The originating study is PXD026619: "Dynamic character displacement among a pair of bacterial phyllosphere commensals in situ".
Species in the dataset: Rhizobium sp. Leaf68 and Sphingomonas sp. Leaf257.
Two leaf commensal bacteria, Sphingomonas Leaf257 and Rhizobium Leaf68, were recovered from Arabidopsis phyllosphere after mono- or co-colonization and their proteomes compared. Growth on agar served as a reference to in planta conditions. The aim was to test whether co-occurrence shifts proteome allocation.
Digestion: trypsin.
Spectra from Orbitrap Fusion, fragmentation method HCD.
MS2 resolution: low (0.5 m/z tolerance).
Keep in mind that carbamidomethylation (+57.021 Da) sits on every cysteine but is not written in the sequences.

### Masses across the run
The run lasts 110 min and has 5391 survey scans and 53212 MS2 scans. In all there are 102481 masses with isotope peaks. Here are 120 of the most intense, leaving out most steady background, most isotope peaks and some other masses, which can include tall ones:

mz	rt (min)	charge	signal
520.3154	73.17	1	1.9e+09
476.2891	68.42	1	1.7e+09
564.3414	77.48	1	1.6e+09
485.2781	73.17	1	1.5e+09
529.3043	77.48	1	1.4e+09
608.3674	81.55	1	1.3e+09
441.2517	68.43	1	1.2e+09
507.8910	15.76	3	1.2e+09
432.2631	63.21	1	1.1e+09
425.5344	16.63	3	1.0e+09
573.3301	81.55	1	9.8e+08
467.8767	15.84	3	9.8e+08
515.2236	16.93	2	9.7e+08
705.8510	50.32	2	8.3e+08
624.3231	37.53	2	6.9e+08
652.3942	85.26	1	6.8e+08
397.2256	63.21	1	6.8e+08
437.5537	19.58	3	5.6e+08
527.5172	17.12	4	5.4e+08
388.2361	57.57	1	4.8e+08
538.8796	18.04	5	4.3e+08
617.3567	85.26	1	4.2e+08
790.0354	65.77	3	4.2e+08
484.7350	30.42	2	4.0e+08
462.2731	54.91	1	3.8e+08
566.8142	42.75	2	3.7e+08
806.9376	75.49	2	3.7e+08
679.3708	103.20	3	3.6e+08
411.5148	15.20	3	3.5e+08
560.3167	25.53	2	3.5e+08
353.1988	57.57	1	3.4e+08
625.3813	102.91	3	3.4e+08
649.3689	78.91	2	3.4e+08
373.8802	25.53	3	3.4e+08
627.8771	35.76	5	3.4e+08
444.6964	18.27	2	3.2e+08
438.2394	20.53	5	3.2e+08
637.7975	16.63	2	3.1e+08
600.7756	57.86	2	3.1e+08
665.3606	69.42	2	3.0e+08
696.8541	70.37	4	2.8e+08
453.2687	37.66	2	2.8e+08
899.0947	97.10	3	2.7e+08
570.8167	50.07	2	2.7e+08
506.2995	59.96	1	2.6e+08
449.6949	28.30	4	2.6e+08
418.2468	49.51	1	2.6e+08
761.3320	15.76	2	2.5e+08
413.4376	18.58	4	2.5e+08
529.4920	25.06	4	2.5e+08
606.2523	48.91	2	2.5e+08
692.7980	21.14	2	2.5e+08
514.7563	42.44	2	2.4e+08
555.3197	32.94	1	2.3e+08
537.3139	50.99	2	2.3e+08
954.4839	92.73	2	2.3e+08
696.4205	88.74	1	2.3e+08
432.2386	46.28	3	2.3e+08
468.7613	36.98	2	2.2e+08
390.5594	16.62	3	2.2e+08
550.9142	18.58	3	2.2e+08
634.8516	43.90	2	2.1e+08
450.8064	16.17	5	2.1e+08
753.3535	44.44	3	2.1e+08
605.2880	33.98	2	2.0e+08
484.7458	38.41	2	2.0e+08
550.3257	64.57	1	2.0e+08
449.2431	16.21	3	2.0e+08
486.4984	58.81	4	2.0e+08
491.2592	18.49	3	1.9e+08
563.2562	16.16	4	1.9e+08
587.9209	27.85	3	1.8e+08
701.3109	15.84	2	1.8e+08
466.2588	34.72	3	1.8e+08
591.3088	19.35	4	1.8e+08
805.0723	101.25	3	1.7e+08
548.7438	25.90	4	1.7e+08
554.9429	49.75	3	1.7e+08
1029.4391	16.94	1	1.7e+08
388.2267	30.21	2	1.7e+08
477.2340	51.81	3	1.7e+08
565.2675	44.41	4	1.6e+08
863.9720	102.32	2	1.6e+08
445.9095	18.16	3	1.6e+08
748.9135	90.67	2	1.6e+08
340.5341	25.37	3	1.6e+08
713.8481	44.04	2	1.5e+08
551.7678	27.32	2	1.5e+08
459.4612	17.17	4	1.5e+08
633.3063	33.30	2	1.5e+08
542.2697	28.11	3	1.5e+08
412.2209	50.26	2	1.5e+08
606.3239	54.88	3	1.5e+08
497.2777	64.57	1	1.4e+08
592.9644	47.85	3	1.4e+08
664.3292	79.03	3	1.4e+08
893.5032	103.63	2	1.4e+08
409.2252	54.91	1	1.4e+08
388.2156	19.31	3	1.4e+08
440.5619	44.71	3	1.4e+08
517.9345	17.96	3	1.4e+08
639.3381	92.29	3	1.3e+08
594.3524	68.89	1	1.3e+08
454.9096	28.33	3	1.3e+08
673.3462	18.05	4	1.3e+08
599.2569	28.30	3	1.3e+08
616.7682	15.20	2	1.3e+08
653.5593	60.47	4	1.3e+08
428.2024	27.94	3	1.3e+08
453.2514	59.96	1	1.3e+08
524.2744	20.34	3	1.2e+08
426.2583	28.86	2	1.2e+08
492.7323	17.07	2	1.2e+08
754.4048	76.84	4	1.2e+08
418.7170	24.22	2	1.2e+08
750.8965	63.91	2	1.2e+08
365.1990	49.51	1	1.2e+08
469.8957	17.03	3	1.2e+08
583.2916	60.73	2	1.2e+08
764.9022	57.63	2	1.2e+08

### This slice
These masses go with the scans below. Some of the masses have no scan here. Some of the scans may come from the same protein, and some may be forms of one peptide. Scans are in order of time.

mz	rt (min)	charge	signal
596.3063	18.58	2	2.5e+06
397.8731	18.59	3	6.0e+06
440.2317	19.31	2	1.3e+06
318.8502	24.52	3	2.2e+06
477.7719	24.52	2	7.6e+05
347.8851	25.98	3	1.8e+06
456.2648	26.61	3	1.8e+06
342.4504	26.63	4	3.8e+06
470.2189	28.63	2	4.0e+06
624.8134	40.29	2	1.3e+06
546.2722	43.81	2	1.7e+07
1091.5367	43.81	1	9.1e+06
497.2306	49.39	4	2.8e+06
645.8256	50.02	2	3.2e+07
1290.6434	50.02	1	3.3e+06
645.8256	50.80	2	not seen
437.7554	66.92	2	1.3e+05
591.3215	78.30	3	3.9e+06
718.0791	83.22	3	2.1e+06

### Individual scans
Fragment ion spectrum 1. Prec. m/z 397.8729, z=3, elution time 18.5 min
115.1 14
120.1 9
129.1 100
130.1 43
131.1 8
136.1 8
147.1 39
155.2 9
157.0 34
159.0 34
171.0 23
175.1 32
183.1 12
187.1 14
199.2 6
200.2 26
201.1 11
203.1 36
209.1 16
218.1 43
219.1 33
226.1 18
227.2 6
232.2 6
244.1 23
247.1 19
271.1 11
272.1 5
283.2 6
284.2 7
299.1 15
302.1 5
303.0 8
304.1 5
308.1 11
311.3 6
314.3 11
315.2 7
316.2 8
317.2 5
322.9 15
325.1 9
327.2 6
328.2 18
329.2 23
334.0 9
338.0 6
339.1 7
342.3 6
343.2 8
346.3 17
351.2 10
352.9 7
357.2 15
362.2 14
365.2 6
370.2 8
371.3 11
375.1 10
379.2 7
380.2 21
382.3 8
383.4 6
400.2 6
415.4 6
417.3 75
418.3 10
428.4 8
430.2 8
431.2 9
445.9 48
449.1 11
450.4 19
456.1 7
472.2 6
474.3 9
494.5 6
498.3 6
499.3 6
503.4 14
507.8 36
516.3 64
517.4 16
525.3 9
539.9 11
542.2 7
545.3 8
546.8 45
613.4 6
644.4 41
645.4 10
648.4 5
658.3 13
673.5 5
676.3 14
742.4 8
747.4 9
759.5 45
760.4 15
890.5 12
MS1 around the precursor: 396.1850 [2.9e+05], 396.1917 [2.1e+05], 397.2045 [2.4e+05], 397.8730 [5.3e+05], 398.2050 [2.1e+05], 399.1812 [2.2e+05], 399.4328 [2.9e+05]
Match: VSDMDKVAQAK, probability 99%
Peak annotations:
mz,ion
129.1,y1-H2O
147.1,y1
159.0,a2
187.1,b2
200.2,y2-H2O
218.1,y2
284.2,b3-H2O
302.1,b3
322.9,y6 2+
328.2,y3-H2O
329.2,y3-NH3
346.3,y3
380.2,y7 2+
417.3,y4
418.3,y4 13C
445.9,y8 2+
499.3,y5-NH3
503.4,y9 2+
516.3,y5
517.4,y5 13C
546.8,y10 2+
644.4,y6
645.4,y6 13C
658.3,b6-H2O
676.3,b6
742.4,y7-NH3
759.5,y7
760.4,y7 13C
890.5,y8

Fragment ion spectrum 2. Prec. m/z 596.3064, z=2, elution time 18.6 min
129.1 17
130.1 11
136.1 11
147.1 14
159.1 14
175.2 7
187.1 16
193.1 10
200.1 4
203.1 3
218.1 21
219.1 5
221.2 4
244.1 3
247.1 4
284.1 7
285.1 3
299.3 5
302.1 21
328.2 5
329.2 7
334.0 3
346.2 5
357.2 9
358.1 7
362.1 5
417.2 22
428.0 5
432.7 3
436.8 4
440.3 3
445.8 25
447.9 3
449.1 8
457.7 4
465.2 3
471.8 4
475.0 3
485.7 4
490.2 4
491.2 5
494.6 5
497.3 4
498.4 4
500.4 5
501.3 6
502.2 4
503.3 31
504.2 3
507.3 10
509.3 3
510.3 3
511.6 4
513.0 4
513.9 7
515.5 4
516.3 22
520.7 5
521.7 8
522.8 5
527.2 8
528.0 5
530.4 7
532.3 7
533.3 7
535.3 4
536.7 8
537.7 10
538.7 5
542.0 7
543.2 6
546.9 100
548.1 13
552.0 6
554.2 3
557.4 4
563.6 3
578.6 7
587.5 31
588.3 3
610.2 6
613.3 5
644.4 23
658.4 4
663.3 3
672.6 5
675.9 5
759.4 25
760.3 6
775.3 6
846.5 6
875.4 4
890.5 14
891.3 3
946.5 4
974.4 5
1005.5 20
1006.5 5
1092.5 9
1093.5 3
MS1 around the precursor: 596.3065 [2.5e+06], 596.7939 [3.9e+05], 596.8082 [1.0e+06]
The same neutral mass as scan 1, in a different charge state and at about the same time. Shared peaks include that scan's y4, y5, y6, y7, y8, y8 2+, y9 2+ and y10 2+.
Match: VSDMDKVAQAK, probability 99%
Peak annotations:
mz,ion
129.1,y1-H2O
147.1,y1
159.1,a2
187.1,b2
200.1,y2-H2O
218.1,y2
284.1,b3-H2O
302.1,b3
328.2,y3-H2O
329.2,y3-NH3
346.2,y3
417.2,y4
445.8,y8 2+
503.3,y9 2+
516.3,y5
537.7,y10-H2O 2+
546.9,y10 2+
587.5,parent-H2O 2+
644.4,y6
759.4,y7
760.3,y7 13C
775.3,b7
846.5,b8
890.5,y8
891.3,y8 13C
974.4,b9
1005.5,y9
1006.5,y9 13C
1092.5,y10
1093.5,y10 13C

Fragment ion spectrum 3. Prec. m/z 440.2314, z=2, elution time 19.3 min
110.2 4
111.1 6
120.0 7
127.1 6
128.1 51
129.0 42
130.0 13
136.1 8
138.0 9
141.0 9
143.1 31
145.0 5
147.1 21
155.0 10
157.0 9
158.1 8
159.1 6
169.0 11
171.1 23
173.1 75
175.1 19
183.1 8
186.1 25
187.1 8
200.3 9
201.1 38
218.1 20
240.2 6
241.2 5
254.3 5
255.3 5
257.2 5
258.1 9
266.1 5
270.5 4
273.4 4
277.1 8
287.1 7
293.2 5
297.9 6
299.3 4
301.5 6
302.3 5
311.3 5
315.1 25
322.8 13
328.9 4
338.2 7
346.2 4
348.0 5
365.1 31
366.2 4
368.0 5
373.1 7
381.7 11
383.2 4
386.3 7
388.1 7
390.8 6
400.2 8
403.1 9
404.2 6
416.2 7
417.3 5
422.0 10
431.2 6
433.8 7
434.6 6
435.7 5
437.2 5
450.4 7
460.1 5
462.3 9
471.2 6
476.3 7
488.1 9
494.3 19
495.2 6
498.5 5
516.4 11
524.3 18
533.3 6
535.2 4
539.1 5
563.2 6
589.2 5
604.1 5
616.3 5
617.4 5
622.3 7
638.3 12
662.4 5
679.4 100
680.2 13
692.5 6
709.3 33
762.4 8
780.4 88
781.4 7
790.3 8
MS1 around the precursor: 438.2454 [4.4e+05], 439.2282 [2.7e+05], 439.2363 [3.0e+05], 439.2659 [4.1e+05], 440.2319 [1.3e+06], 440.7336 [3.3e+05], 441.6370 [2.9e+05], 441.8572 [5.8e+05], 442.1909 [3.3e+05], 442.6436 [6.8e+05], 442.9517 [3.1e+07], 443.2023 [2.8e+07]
Match: VTGQEFAK, probability 98%
Peak annotations:
mz,ion
120.0,imm(F)
147.1,y1
173.1,a2
183.1,b2-H2O
201.1,b2
218.1,y2
240.2,b3-H2O
258.1,b3
365.1,y3
366.2,y3 13C
476.3,y4-H2O
494.3,y4
495.2,y4 13C
622.3,y5
679.4,y6
680.2,y6 13C
762.4,y7-H2O
780.4,y7
781.4,y7 13C

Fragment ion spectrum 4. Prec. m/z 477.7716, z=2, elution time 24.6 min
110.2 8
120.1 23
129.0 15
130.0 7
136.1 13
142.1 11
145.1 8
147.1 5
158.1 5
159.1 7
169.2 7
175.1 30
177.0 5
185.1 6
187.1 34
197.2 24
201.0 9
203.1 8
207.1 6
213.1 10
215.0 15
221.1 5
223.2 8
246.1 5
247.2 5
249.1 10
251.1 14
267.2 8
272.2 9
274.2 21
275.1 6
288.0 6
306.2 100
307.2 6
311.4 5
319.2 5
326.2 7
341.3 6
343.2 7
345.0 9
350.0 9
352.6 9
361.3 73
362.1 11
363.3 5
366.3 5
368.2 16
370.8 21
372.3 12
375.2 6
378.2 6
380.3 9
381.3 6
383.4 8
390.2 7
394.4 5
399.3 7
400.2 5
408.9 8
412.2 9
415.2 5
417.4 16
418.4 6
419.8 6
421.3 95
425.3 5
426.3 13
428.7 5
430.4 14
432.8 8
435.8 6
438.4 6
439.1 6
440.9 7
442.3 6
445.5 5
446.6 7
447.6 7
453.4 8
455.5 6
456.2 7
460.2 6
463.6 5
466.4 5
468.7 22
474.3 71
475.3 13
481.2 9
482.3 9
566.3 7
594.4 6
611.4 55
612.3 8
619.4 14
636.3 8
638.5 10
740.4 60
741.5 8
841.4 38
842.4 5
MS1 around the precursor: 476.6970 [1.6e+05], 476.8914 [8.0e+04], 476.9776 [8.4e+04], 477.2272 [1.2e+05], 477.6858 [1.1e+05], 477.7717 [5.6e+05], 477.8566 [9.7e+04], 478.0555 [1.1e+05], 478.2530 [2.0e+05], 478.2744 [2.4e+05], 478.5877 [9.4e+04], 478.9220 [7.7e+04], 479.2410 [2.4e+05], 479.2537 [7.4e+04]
Match: ITEHLSVR, probability 99%
Peak annotations:
mz,ion
110.2,imm(H)
158.1,y1-NH3
175.1,y1
187.1,a2
197.2,b2-H2O
215.0,b2
274.2,y2
306.2,y5 2+
326.2,b3-H2O
343.2,y3-H2O
361.3,y3
370.8,y6 2+
421.3,y7 2+
468.7,parent-H2O 2+
474.3,y4
475.3,y4 13C
481.2,b4
611.4,y5
612.3,y5 13C
740.4,y6
741.5,y6 13C
841.4,y7
842.4,y7 13C

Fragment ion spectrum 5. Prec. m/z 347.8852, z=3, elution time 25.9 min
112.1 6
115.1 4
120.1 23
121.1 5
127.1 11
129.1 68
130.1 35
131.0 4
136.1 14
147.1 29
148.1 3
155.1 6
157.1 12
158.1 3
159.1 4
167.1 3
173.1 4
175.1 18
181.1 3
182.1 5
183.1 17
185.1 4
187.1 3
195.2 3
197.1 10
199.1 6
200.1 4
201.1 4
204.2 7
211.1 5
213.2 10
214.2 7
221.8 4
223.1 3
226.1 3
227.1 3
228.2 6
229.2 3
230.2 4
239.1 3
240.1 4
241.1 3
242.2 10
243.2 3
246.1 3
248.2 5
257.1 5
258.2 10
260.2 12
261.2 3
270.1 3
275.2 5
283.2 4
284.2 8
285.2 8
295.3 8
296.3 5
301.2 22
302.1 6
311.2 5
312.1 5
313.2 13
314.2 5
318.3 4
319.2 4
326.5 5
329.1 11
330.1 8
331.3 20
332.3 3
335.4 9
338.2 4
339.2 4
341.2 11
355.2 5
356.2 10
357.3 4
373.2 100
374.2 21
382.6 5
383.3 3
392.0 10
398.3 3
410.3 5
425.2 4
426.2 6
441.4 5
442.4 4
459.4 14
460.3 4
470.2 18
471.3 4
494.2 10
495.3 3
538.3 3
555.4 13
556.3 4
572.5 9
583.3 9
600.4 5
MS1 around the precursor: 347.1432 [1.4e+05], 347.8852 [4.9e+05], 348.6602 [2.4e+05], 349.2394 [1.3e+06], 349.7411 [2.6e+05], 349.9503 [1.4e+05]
Match: RTDPLKALK, probability 99%
Peak annotations:
mz,ion
129.1,a1 or y1-H2O
147.1,y1
242.2,y2-H2O
258.2,b2
260.2,y2
313.2,y3-H2O
331.3,y3
335.4,y6 2+
356.2,b3-NH3 or b6 2+
373.2,b3
374.2,b3 13C
392.0,b7 2+
459.4,y4
460.3,y4 13C
470.2,b4
471.3,b4 13C
555.4,y5-NH3 or a5
572.5,y5
583.3,b5

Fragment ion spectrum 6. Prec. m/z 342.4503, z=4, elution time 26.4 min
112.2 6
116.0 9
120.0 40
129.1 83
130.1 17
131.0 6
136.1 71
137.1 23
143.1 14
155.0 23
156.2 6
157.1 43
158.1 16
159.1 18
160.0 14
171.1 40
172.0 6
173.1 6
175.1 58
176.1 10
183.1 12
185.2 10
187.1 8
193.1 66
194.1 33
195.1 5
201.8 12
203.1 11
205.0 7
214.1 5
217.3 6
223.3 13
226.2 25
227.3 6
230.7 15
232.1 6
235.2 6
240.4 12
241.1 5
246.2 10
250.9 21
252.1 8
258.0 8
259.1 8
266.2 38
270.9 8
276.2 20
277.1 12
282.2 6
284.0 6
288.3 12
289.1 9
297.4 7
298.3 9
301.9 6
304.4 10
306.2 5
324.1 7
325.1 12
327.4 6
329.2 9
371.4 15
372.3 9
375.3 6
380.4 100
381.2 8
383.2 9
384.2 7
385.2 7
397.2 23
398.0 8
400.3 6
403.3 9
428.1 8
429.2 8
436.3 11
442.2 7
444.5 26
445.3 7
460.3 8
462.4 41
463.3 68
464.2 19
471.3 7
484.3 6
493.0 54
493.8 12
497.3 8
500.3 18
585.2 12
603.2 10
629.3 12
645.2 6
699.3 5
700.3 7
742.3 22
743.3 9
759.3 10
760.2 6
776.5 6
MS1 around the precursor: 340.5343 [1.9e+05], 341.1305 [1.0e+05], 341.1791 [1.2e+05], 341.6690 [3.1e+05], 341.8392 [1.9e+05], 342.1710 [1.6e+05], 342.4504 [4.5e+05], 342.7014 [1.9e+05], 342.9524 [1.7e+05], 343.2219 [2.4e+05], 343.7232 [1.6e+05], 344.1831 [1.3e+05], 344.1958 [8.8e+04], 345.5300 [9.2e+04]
Match: VVALPKPSDRER, probability 99%
Peak annotations:
mz,ion
157.1,y1-H2O
171.1,a2
175.1,y1
380.4,y6 2+
383.2,b4
442.2,y3-H2O
444.5,y7 2+
460.3,y3
462.4,b5-H2O
493.0,y8 2+
585.2,y10 2+
759.3,y6
760.2,y6 13C

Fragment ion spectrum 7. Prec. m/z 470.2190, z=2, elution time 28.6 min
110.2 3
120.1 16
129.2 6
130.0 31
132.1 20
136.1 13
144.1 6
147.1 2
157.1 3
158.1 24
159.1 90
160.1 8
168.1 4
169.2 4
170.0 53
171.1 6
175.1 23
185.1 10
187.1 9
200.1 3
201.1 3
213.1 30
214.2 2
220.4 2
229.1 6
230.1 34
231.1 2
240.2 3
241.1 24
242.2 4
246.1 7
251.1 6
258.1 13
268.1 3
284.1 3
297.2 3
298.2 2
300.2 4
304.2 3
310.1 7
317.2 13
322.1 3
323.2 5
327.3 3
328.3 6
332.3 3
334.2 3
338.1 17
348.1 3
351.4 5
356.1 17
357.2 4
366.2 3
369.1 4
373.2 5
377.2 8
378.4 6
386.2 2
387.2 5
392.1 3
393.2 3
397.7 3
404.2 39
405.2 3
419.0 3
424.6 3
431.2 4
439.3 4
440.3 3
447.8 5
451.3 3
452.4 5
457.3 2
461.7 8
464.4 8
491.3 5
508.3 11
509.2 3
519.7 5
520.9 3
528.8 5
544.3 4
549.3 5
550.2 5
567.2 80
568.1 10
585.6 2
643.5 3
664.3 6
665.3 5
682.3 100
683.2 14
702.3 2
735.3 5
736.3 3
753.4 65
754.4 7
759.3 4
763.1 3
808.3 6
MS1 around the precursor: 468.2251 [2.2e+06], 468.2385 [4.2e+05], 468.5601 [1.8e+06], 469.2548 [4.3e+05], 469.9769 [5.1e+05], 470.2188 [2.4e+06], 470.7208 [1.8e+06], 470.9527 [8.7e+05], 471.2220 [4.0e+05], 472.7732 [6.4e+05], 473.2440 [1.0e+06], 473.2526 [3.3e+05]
Match: WADYSAAR, probability 99%
Peak annotations:
mz,ion
136.1,imm(Y)
157.1,y1-H2O
158.1,y1-NH3
175.1,y1
229.1,y2-NH3
230.1,a2
240.2,b2-H2O
241.1,b2-NH3
246.1,y2
258.1,b2
300.2,y3-NH3
317.2,y3
356.1,b3-NH3
357.2,b3-NH3 13C
373.2,b3
386.2,y4-H2O
387.2,y4-NH3
404.2,y4
405.2,y4 13C
508.3,a4
549.3,y5-H2O
567.2,y5
568.1,y5 13C
664.3,y6-H2O
682.3,y6
683.2,y6 13C
735.3,y7-H2O
753.4,y7
754.4,y7 13C

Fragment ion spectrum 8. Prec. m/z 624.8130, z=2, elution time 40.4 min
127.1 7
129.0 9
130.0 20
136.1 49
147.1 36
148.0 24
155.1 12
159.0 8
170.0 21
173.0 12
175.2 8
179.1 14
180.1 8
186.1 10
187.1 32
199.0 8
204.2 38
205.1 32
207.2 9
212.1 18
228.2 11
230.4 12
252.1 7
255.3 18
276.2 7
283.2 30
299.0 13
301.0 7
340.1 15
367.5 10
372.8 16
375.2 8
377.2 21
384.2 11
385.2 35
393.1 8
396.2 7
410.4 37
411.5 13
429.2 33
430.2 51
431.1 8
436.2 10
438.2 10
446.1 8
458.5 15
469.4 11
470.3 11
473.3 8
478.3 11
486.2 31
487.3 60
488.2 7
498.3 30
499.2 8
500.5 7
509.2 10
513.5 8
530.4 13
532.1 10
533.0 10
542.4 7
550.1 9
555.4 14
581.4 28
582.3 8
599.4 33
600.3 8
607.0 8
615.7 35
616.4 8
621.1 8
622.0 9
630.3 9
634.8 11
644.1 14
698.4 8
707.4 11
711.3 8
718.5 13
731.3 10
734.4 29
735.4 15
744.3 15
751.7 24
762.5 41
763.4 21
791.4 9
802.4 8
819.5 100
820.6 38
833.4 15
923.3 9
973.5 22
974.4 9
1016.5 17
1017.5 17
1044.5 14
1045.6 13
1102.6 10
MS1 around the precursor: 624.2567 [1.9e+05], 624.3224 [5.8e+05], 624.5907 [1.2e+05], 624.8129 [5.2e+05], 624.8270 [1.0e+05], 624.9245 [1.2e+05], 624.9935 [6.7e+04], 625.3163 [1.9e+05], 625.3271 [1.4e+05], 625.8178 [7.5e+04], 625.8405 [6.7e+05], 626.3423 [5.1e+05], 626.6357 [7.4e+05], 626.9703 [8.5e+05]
Match: RVEITYGPGAGQ[Deamidated], probability 50%
Peak annotations:
mz,ion
129.0,a1
136.1,imm(Y)
187.1,y2-H2O
205.1,y2
228.2,a2
276.2,y3
385.2,b3
410.4,b7 2+
430.2,y5
431.1,y5 13C
487.3,y6
488.2,y6 13C
498.3,b4
499.2,b4 13C
581.4,b5-H2O
599.4,b5
600.3,b5 13C
615.7,parent-H2O 2+
744.3,b6-H2O
762.5,b6
763.4,b6 13C
802.4,b7-NH3
819.5,b7
820.6,b7 13C
973.5,b9
974.4,b9 13C
1044.5,b10

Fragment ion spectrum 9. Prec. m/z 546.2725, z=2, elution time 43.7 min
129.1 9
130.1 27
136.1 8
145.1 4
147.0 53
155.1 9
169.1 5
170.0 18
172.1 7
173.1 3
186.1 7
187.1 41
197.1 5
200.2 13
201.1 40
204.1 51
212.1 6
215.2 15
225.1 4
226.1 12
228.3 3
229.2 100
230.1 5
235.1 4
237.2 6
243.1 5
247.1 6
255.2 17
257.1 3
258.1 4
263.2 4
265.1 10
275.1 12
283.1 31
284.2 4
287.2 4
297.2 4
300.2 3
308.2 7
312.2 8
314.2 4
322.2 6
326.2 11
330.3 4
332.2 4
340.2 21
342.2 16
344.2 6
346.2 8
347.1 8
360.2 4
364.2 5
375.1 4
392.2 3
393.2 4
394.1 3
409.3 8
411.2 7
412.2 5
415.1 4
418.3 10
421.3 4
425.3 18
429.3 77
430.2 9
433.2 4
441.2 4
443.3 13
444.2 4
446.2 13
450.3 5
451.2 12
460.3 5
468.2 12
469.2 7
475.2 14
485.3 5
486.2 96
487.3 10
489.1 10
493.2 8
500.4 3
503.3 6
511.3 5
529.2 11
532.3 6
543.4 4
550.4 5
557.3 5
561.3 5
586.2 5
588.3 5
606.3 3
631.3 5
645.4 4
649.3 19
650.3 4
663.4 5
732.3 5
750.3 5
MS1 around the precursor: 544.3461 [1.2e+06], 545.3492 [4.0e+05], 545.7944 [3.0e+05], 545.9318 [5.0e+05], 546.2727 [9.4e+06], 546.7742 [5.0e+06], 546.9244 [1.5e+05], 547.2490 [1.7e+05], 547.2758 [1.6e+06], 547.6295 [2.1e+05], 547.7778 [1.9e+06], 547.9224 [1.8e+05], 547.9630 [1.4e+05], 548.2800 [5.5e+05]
Match: VEITYGPGAGQ, probability 99%
Peak annotations:
mz,ion
129.1,y1-H2O
130.1,y1-NH3
136.1,imm(Y)
147.0,y1
186.1,y2-H2O
187.1,y2-NH3
201.1,a2
204.1,y2
229.2,b2
257.1,y3-H2O
275.1,y3
332.2,y4
342.2,b3
425.3,b4-H2O
429.3,y5
430.2,y5 13C
443.3,b4
444.2,b4 13C
486.2,y6
487.3,y6 13C
588.3,b5-H2O
606.3,b5
645.4,b6-H2O
649.3,y7
650.3,y7 13C
663.4,b6
750.3,y8

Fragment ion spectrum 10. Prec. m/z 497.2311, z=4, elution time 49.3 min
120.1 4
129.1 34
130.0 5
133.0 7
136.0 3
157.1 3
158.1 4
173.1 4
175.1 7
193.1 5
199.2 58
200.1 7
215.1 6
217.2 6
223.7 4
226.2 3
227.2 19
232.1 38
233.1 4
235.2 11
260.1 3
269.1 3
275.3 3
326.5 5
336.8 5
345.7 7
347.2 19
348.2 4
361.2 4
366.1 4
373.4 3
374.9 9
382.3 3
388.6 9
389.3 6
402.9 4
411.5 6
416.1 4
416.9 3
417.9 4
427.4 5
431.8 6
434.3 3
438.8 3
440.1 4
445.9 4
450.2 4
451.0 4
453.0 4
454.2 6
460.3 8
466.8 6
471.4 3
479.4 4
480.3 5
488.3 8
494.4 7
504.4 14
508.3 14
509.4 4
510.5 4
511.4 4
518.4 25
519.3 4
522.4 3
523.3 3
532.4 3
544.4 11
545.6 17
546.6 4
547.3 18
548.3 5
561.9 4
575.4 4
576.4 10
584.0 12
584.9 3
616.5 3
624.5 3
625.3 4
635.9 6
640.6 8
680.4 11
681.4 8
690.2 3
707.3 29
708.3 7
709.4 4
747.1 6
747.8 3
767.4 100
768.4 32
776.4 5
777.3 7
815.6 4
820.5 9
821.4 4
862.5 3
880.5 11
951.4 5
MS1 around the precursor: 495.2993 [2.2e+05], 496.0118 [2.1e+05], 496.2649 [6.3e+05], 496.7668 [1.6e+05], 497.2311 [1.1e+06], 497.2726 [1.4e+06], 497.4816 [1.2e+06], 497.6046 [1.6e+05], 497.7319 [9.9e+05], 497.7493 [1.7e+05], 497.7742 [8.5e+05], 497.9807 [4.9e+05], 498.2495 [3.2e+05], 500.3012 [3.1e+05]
Match: MKPHMICHMICSLDGR, probability 99%
Peak annotations:
mz,ion
175.1,y1
232.1,y2
260.1,b2
347.2,y3
460.3,y4
518.4,b8 2+
547.3,y5
548.3,y5 13C
576.4,y14 3+
584.0,b9 2+
625.3,b5
707.3,y6
708.3,y6 13C
820.5,y7
821.4,y7 13C
880.5,b7-H2O
951.4,y8

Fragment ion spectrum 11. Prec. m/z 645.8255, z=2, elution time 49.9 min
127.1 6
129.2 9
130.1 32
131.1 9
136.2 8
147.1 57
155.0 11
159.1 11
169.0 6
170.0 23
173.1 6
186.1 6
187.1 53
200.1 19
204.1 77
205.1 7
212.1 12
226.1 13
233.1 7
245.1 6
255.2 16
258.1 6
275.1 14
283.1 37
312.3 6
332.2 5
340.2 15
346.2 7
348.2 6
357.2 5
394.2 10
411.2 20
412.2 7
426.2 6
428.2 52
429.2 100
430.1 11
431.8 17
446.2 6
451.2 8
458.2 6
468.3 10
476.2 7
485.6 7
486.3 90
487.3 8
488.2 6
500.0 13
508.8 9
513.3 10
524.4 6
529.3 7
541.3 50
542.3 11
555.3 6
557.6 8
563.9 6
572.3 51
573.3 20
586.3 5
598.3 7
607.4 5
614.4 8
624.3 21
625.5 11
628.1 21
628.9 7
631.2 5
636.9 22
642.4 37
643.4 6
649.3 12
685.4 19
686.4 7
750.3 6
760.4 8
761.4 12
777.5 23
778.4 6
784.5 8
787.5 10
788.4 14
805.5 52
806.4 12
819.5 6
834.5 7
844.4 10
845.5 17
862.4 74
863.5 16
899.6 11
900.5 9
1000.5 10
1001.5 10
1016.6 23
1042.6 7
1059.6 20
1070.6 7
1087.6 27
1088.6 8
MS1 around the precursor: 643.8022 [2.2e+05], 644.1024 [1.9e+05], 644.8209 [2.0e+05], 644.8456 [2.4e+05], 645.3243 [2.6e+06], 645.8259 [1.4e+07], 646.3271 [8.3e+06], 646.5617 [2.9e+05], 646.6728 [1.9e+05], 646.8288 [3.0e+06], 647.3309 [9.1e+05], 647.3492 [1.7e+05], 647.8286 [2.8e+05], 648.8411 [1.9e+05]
Against scan 9, this peptide measures about 199.11 Da heavier. The peaks in common include that scan's y1, y2, y3, y4, y5, y6, y7 and y8. Moved by the same mass: that scan's b2 to 428.2 (b3 here), b3 to 541.3 (b4 here), b4 to 642.4 (b5 here), b5 to 805.5 (b6 here), b6 to 862.4 (b7 here).
Match: [Carbamyl]-RVEITYGPGAGQ, probability 90%
Peak annotations:
mz,ion
136.2,imm(Y)
147.1,y1
186.1,y2-H2O
187.1,y2-NH3
200.1,b1
204.1,y2
258.1,y3-NH3
275.1,y3
332.2,y4
411.2,b3-NH3 or y5-H2O
428.2,b3
429.2,y5
430.1,y5 13C
486.3,y6
487.3,y6 13C
513.3,a4
524.4,b4-NH3
541.3,b4
542.3,b4 13C
614.4,a5
624.3,b5-H2O
636.9,parent-H2O 2+
642.4,b5
643.4,b5 13C
649.3,y7
750.3,y8
777.5,a6
787.5,b6-H2O
788.4,b6-NH3
805.5,b6
806.4,b6 13C
834.5,a7
844.4,b7-H2O
845.5,b7-NH3 or y9-H2O
862.4,b7
863.5,y9
1016.6,b9
1059.6,a10
1070.6,b10-NH3
1087.6,b10
1088.6,b10 13C

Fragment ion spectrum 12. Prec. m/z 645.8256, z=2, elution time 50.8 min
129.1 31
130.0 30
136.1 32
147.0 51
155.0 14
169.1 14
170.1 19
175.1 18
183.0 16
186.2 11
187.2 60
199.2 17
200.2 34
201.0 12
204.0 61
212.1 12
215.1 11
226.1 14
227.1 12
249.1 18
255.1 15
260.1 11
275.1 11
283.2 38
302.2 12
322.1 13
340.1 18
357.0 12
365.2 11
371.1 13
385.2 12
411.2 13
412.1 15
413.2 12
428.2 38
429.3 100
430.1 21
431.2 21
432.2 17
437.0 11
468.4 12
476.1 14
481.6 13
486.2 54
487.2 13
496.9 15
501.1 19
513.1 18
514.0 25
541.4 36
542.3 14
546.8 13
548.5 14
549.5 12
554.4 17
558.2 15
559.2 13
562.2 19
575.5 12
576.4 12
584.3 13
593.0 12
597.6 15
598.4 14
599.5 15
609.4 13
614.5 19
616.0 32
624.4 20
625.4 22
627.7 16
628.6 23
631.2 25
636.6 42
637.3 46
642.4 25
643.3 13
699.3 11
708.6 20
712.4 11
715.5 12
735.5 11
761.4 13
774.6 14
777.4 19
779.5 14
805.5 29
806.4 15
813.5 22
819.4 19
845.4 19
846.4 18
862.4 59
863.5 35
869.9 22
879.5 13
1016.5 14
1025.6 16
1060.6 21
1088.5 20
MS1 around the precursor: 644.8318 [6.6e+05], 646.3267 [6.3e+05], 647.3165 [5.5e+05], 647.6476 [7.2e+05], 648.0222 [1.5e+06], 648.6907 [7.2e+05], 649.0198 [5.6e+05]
Same precursor as scan 11. The peaks in common include that scan's b7, b9, y1, y2, y3, y5, y6 and y9.
Match: [Carbamyl]-RVEITYGPGAGQ, probability 85%
Peak annotations:
mz,ion
129.1,y1-H2O
136.1,imm(Y)
147.0,y1
186.2,y2-H2O
200.2,b1
204.0,y2
275.1,y3
411.2,b3-NH3 or y5-H2O
428.2,b3
429.3,y5
430.1,y5 13C
486.2,y6
487.2,y6 13C
541.4,b4
542.3,b4 13C
624.4,b5-H2O
625.4,b5-NH3
637.3,parent-H2O 2+
642.4,b5
643.3,b5 13C
805.5,b6
806.4,b6 13C
845.4,b7-NH3 or y9-H2O
862.4,b7
863.5,y9
1016.5,b9

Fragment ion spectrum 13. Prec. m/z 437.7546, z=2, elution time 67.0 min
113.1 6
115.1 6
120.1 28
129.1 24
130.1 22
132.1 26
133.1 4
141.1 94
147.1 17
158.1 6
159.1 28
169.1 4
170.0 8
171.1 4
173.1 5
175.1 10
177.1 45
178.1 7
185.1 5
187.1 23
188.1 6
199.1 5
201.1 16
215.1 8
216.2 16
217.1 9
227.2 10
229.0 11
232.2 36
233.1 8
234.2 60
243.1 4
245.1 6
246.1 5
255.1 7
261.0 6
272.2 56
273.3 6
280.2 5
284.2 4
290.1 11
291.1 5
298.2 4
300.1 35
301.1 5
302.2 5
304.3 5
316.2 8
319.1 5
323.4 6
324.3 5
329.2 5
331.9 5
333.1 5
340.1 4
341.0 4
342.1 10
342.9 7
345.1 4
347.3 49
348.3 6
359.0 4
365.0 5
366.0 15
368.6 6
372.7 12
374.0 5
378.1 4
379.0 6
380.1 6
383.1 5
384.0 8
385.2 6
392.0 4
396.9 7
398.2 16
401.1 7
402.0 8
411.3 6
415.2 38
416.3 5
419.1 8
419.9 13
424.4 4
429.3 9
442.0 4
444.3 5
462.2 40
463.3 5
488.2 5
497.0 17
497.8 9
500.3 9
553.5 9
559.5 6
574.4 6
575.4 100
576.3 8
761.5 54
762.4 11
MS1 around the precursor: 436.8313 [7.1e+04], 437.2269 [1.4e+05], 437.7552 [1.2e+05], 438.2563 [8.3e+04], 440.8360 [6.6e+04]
Match: IWLDISK, probability 98%
Peak annotations:
mz,ion
129.1,y1-H2O
147.1,y1
159.1,imm(W)
216.2,y2-H2O
234.2,y2
272.2,a2
300.1,b2
347.3,y3
444.3,y4-H2O
462.2,y4
463.3,y4 13C
500.3,a4
575.4,y5
576.3,y5 13C
761.5,y6
762.4,y6 13C

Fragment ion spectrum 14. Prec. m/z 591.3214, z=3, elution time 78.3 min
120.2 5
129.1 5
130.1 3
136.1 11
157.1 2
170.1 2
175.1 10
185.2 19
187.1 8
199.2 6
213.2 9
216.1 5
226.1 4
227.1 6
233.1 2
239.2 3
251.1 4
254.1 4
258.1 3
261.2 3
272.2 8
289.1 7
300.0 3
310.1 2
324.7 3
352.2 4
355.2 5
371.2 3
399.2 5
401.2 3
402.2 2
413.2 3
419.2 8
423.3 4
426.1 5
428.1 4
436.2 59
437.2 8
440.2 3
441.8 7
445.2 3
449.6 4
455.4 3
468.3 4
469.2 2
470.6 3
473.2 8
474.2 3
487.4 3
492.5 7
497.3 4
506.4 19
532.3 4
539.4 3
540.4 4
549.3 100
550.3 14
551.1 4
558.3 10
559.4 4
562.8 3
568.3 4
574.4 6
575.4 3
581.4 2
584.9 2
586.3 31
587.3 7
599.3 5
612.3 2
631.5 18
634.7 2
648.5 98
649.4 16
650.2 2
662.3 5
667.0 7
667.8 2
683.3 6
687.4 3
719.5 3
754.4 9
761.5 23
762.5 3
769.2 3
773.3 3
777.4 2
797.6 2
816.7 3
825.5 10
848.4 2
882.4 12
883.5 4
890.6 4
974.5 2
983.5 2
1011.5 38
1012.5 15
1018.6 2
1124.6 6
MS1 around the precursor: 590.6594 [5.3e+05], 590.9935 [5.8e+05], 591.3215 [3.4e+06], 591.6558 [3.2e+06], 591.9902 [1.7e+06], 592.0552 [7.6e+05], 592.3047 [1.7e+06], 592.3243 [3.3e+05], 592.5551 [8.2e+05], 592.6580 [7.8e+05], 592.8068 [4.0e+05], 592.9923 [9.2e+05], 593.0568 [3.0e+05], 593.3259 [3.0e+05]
Match: YATHLPAAGEIVIFNR, probability 99%
Peak annotations:
mz,ion
120.2,imm(F)
136.1,imm(Y)
157.1,y1-H2O
175.1,y1
272.2,y2-NH3
289.1,y2
413.2,b8 2+
419.2,y3-NH3
436.2,y3
437.2,y3 13C
473.2,b4
506.4,b10 2+
532.3,y4-NH3
549.3,y4
550.3,y4 13C
558.3,a5
562.8,b11 2+
568.3,b5-H2O
586.3,b5
587.3,b5 13C
631.5,y5-NH3
648.5,y5
649.4,y5 13C
683.3,b6
754.4,b7
761.5,y6
762.5,y6 13C
825.5,b8
882.4,b9
883.5,b9 13C
890.6,y7
1011.5,b10
1012.5,b10 13C
1018.6,y9
1124.6,b11

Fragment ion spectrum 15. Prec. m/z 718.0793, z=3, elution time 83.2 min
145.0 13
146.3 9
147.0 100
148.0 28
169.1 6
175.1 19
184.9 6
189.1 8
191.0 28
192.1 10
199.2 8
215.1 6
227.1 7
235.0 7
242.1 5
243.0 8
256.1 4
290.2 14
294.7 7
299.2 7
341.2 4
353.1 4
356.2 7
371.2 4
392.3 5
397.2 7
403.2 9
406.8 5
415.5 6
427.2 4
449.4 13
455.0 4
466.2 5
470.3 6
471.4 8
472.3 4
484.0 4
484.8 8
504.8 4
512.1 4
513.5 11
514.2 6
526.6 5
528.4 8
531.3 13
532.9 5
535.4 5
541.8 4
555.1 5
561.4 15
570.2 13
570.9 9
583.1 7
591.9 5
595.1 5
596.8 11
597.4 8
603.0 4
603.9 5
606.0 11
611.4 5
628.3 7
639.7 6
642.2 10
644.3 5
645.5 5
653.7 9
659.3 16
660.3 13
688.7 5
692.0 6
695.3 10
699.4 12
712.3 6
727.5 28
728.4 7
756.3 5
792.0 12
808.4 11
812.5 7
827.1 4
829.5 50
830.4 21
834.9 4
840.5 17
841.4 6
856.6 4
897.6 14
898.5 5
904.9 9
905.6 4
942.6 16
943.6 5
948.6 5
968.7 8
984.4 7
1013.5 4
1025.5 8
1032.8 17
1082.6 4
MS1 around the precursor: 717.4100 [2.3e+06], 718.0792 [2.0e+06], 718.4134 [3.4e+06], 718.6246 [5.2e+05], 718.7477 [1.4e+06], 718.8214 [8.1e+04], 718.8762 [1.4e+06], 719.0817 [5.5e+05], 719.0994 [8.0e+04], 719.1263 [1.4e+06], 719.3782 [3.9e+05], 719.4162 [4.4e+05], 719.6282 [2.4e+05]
Match: AARAKQNSAAASQGLALALIAR, probability 70%
Peak annotations:
mz,ion
175.1,y1
299.2,b3
449.4,y9 2+
513.5,y10 2+
727.5,y7
728.4,y7 13C
840.5,y8
841.4,y8 13C
897.6,y9 or b19 2+
1025.5,y10

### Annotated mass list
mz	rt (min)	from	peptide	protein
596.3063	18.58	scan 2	VSDMDKVAQAK	ADP/GDP-polyphosphate phosphotransferase (A0A147HSD5)
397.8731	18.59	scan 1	VSDMDKVAQAK	ADP/GDP-polyphosphate phosphotransferase (A0A147HSD5)
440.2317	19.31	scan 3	VTGQEFAK	RibD family protein (A0ABU5LSA3)
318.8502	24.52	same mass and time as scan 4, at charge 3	ITEHLSVR	ADP/GDP-polyphosphate phosphotransferase (A0A147HSD5)
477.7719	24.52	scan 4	ITEHLSVR	ADP/GDP-polyphosphate phosphotransferase (A0A147HSD5)
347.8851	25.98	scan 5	RTDPLKALK	ADP/GDP-polyphosphate phosphotransferase (A0A147HSD5)
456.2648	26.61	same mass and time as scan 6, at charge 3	VVALPKPSDRER	ADP/GDP-polyphosphate phosphotransferase (A0A147HSD5)
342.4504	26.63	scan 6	VVALPKPSDRER	ADP/GDP-polyphosphate phosphotransferase (A0A147HSD5)
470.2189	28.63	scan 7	WADYSAAR	a variant or close relative of ADP/GDP-polyphosphate phosphotransferase (A0A147HSD5)
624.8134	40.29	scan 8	RVEITYGPGAGQ[Deamidated] (uncertain)	OmpA family protein (A0ABU5LM94), if the peptide is right
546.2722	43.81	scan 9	VEITYGPGAGQ	OmpA family protein (A0ABU5LM94)
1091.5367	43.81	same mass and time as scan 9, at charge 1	VEITYGPGAGQ	OmpA family protein (A0ABU5LM94)
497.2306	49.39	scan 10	MKPHMICHMICSLDGR	RibD family protein (A0ABU5LSA3)
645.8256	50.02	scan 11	[Carbamyl]-RVEITYGPGAGQ	OmpA family protein (A0ABU5LM94)
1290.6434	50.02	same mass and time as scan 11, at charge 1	[Carbamyl]-RVEITYGPGAGQ	OmpA family protein (A0ABU5LM94)
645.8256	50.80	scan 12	[Carbamyl]-RVEITYGPGAGQ	OmpA family protein (A0ABU5LM94)
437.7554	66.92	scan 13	IWLDISK	ADP/GDP-polyphosphate phosphotransferase (A0A147HSD5)
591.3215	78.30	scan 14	YATHLPAAGEIVIFNR	ADP/GDP-polyphosphate phosphotransferase (A0A147HSD5)
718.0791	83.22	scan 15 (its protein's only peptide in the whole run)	AARAKQNSAAASQGLALALIAR (uncertain)	Cellulose synthase (A0A6N9ZGK9), if the peptide is right (rests on one peptide)

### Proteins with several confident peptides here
- Scans 1, 2, 4, 5, 6, 7, 13 and 14: 7 peptides of ADP/GDP-polyphosphate phosphotransferase (NS319_17215, A0A147HSD5, Sphingomonas sanguinis) or of its close relatives.
- Scans 3 and 10: 2 peptides of RibD family protein (N4G62_11220, A0ABU5LSA3, Sphingomonas sanguinis). These scans cover residues 1-16 and 50-57 of its 233 residues.
- Scans 9, 11 and 12: 2 peptides of OmpA family protein (N4G62_03365, A0ABU5LM94, Sphingomonas sanguinis). These scans cover residues 364-375 of its 375 residues. Scan 8 may belong here too.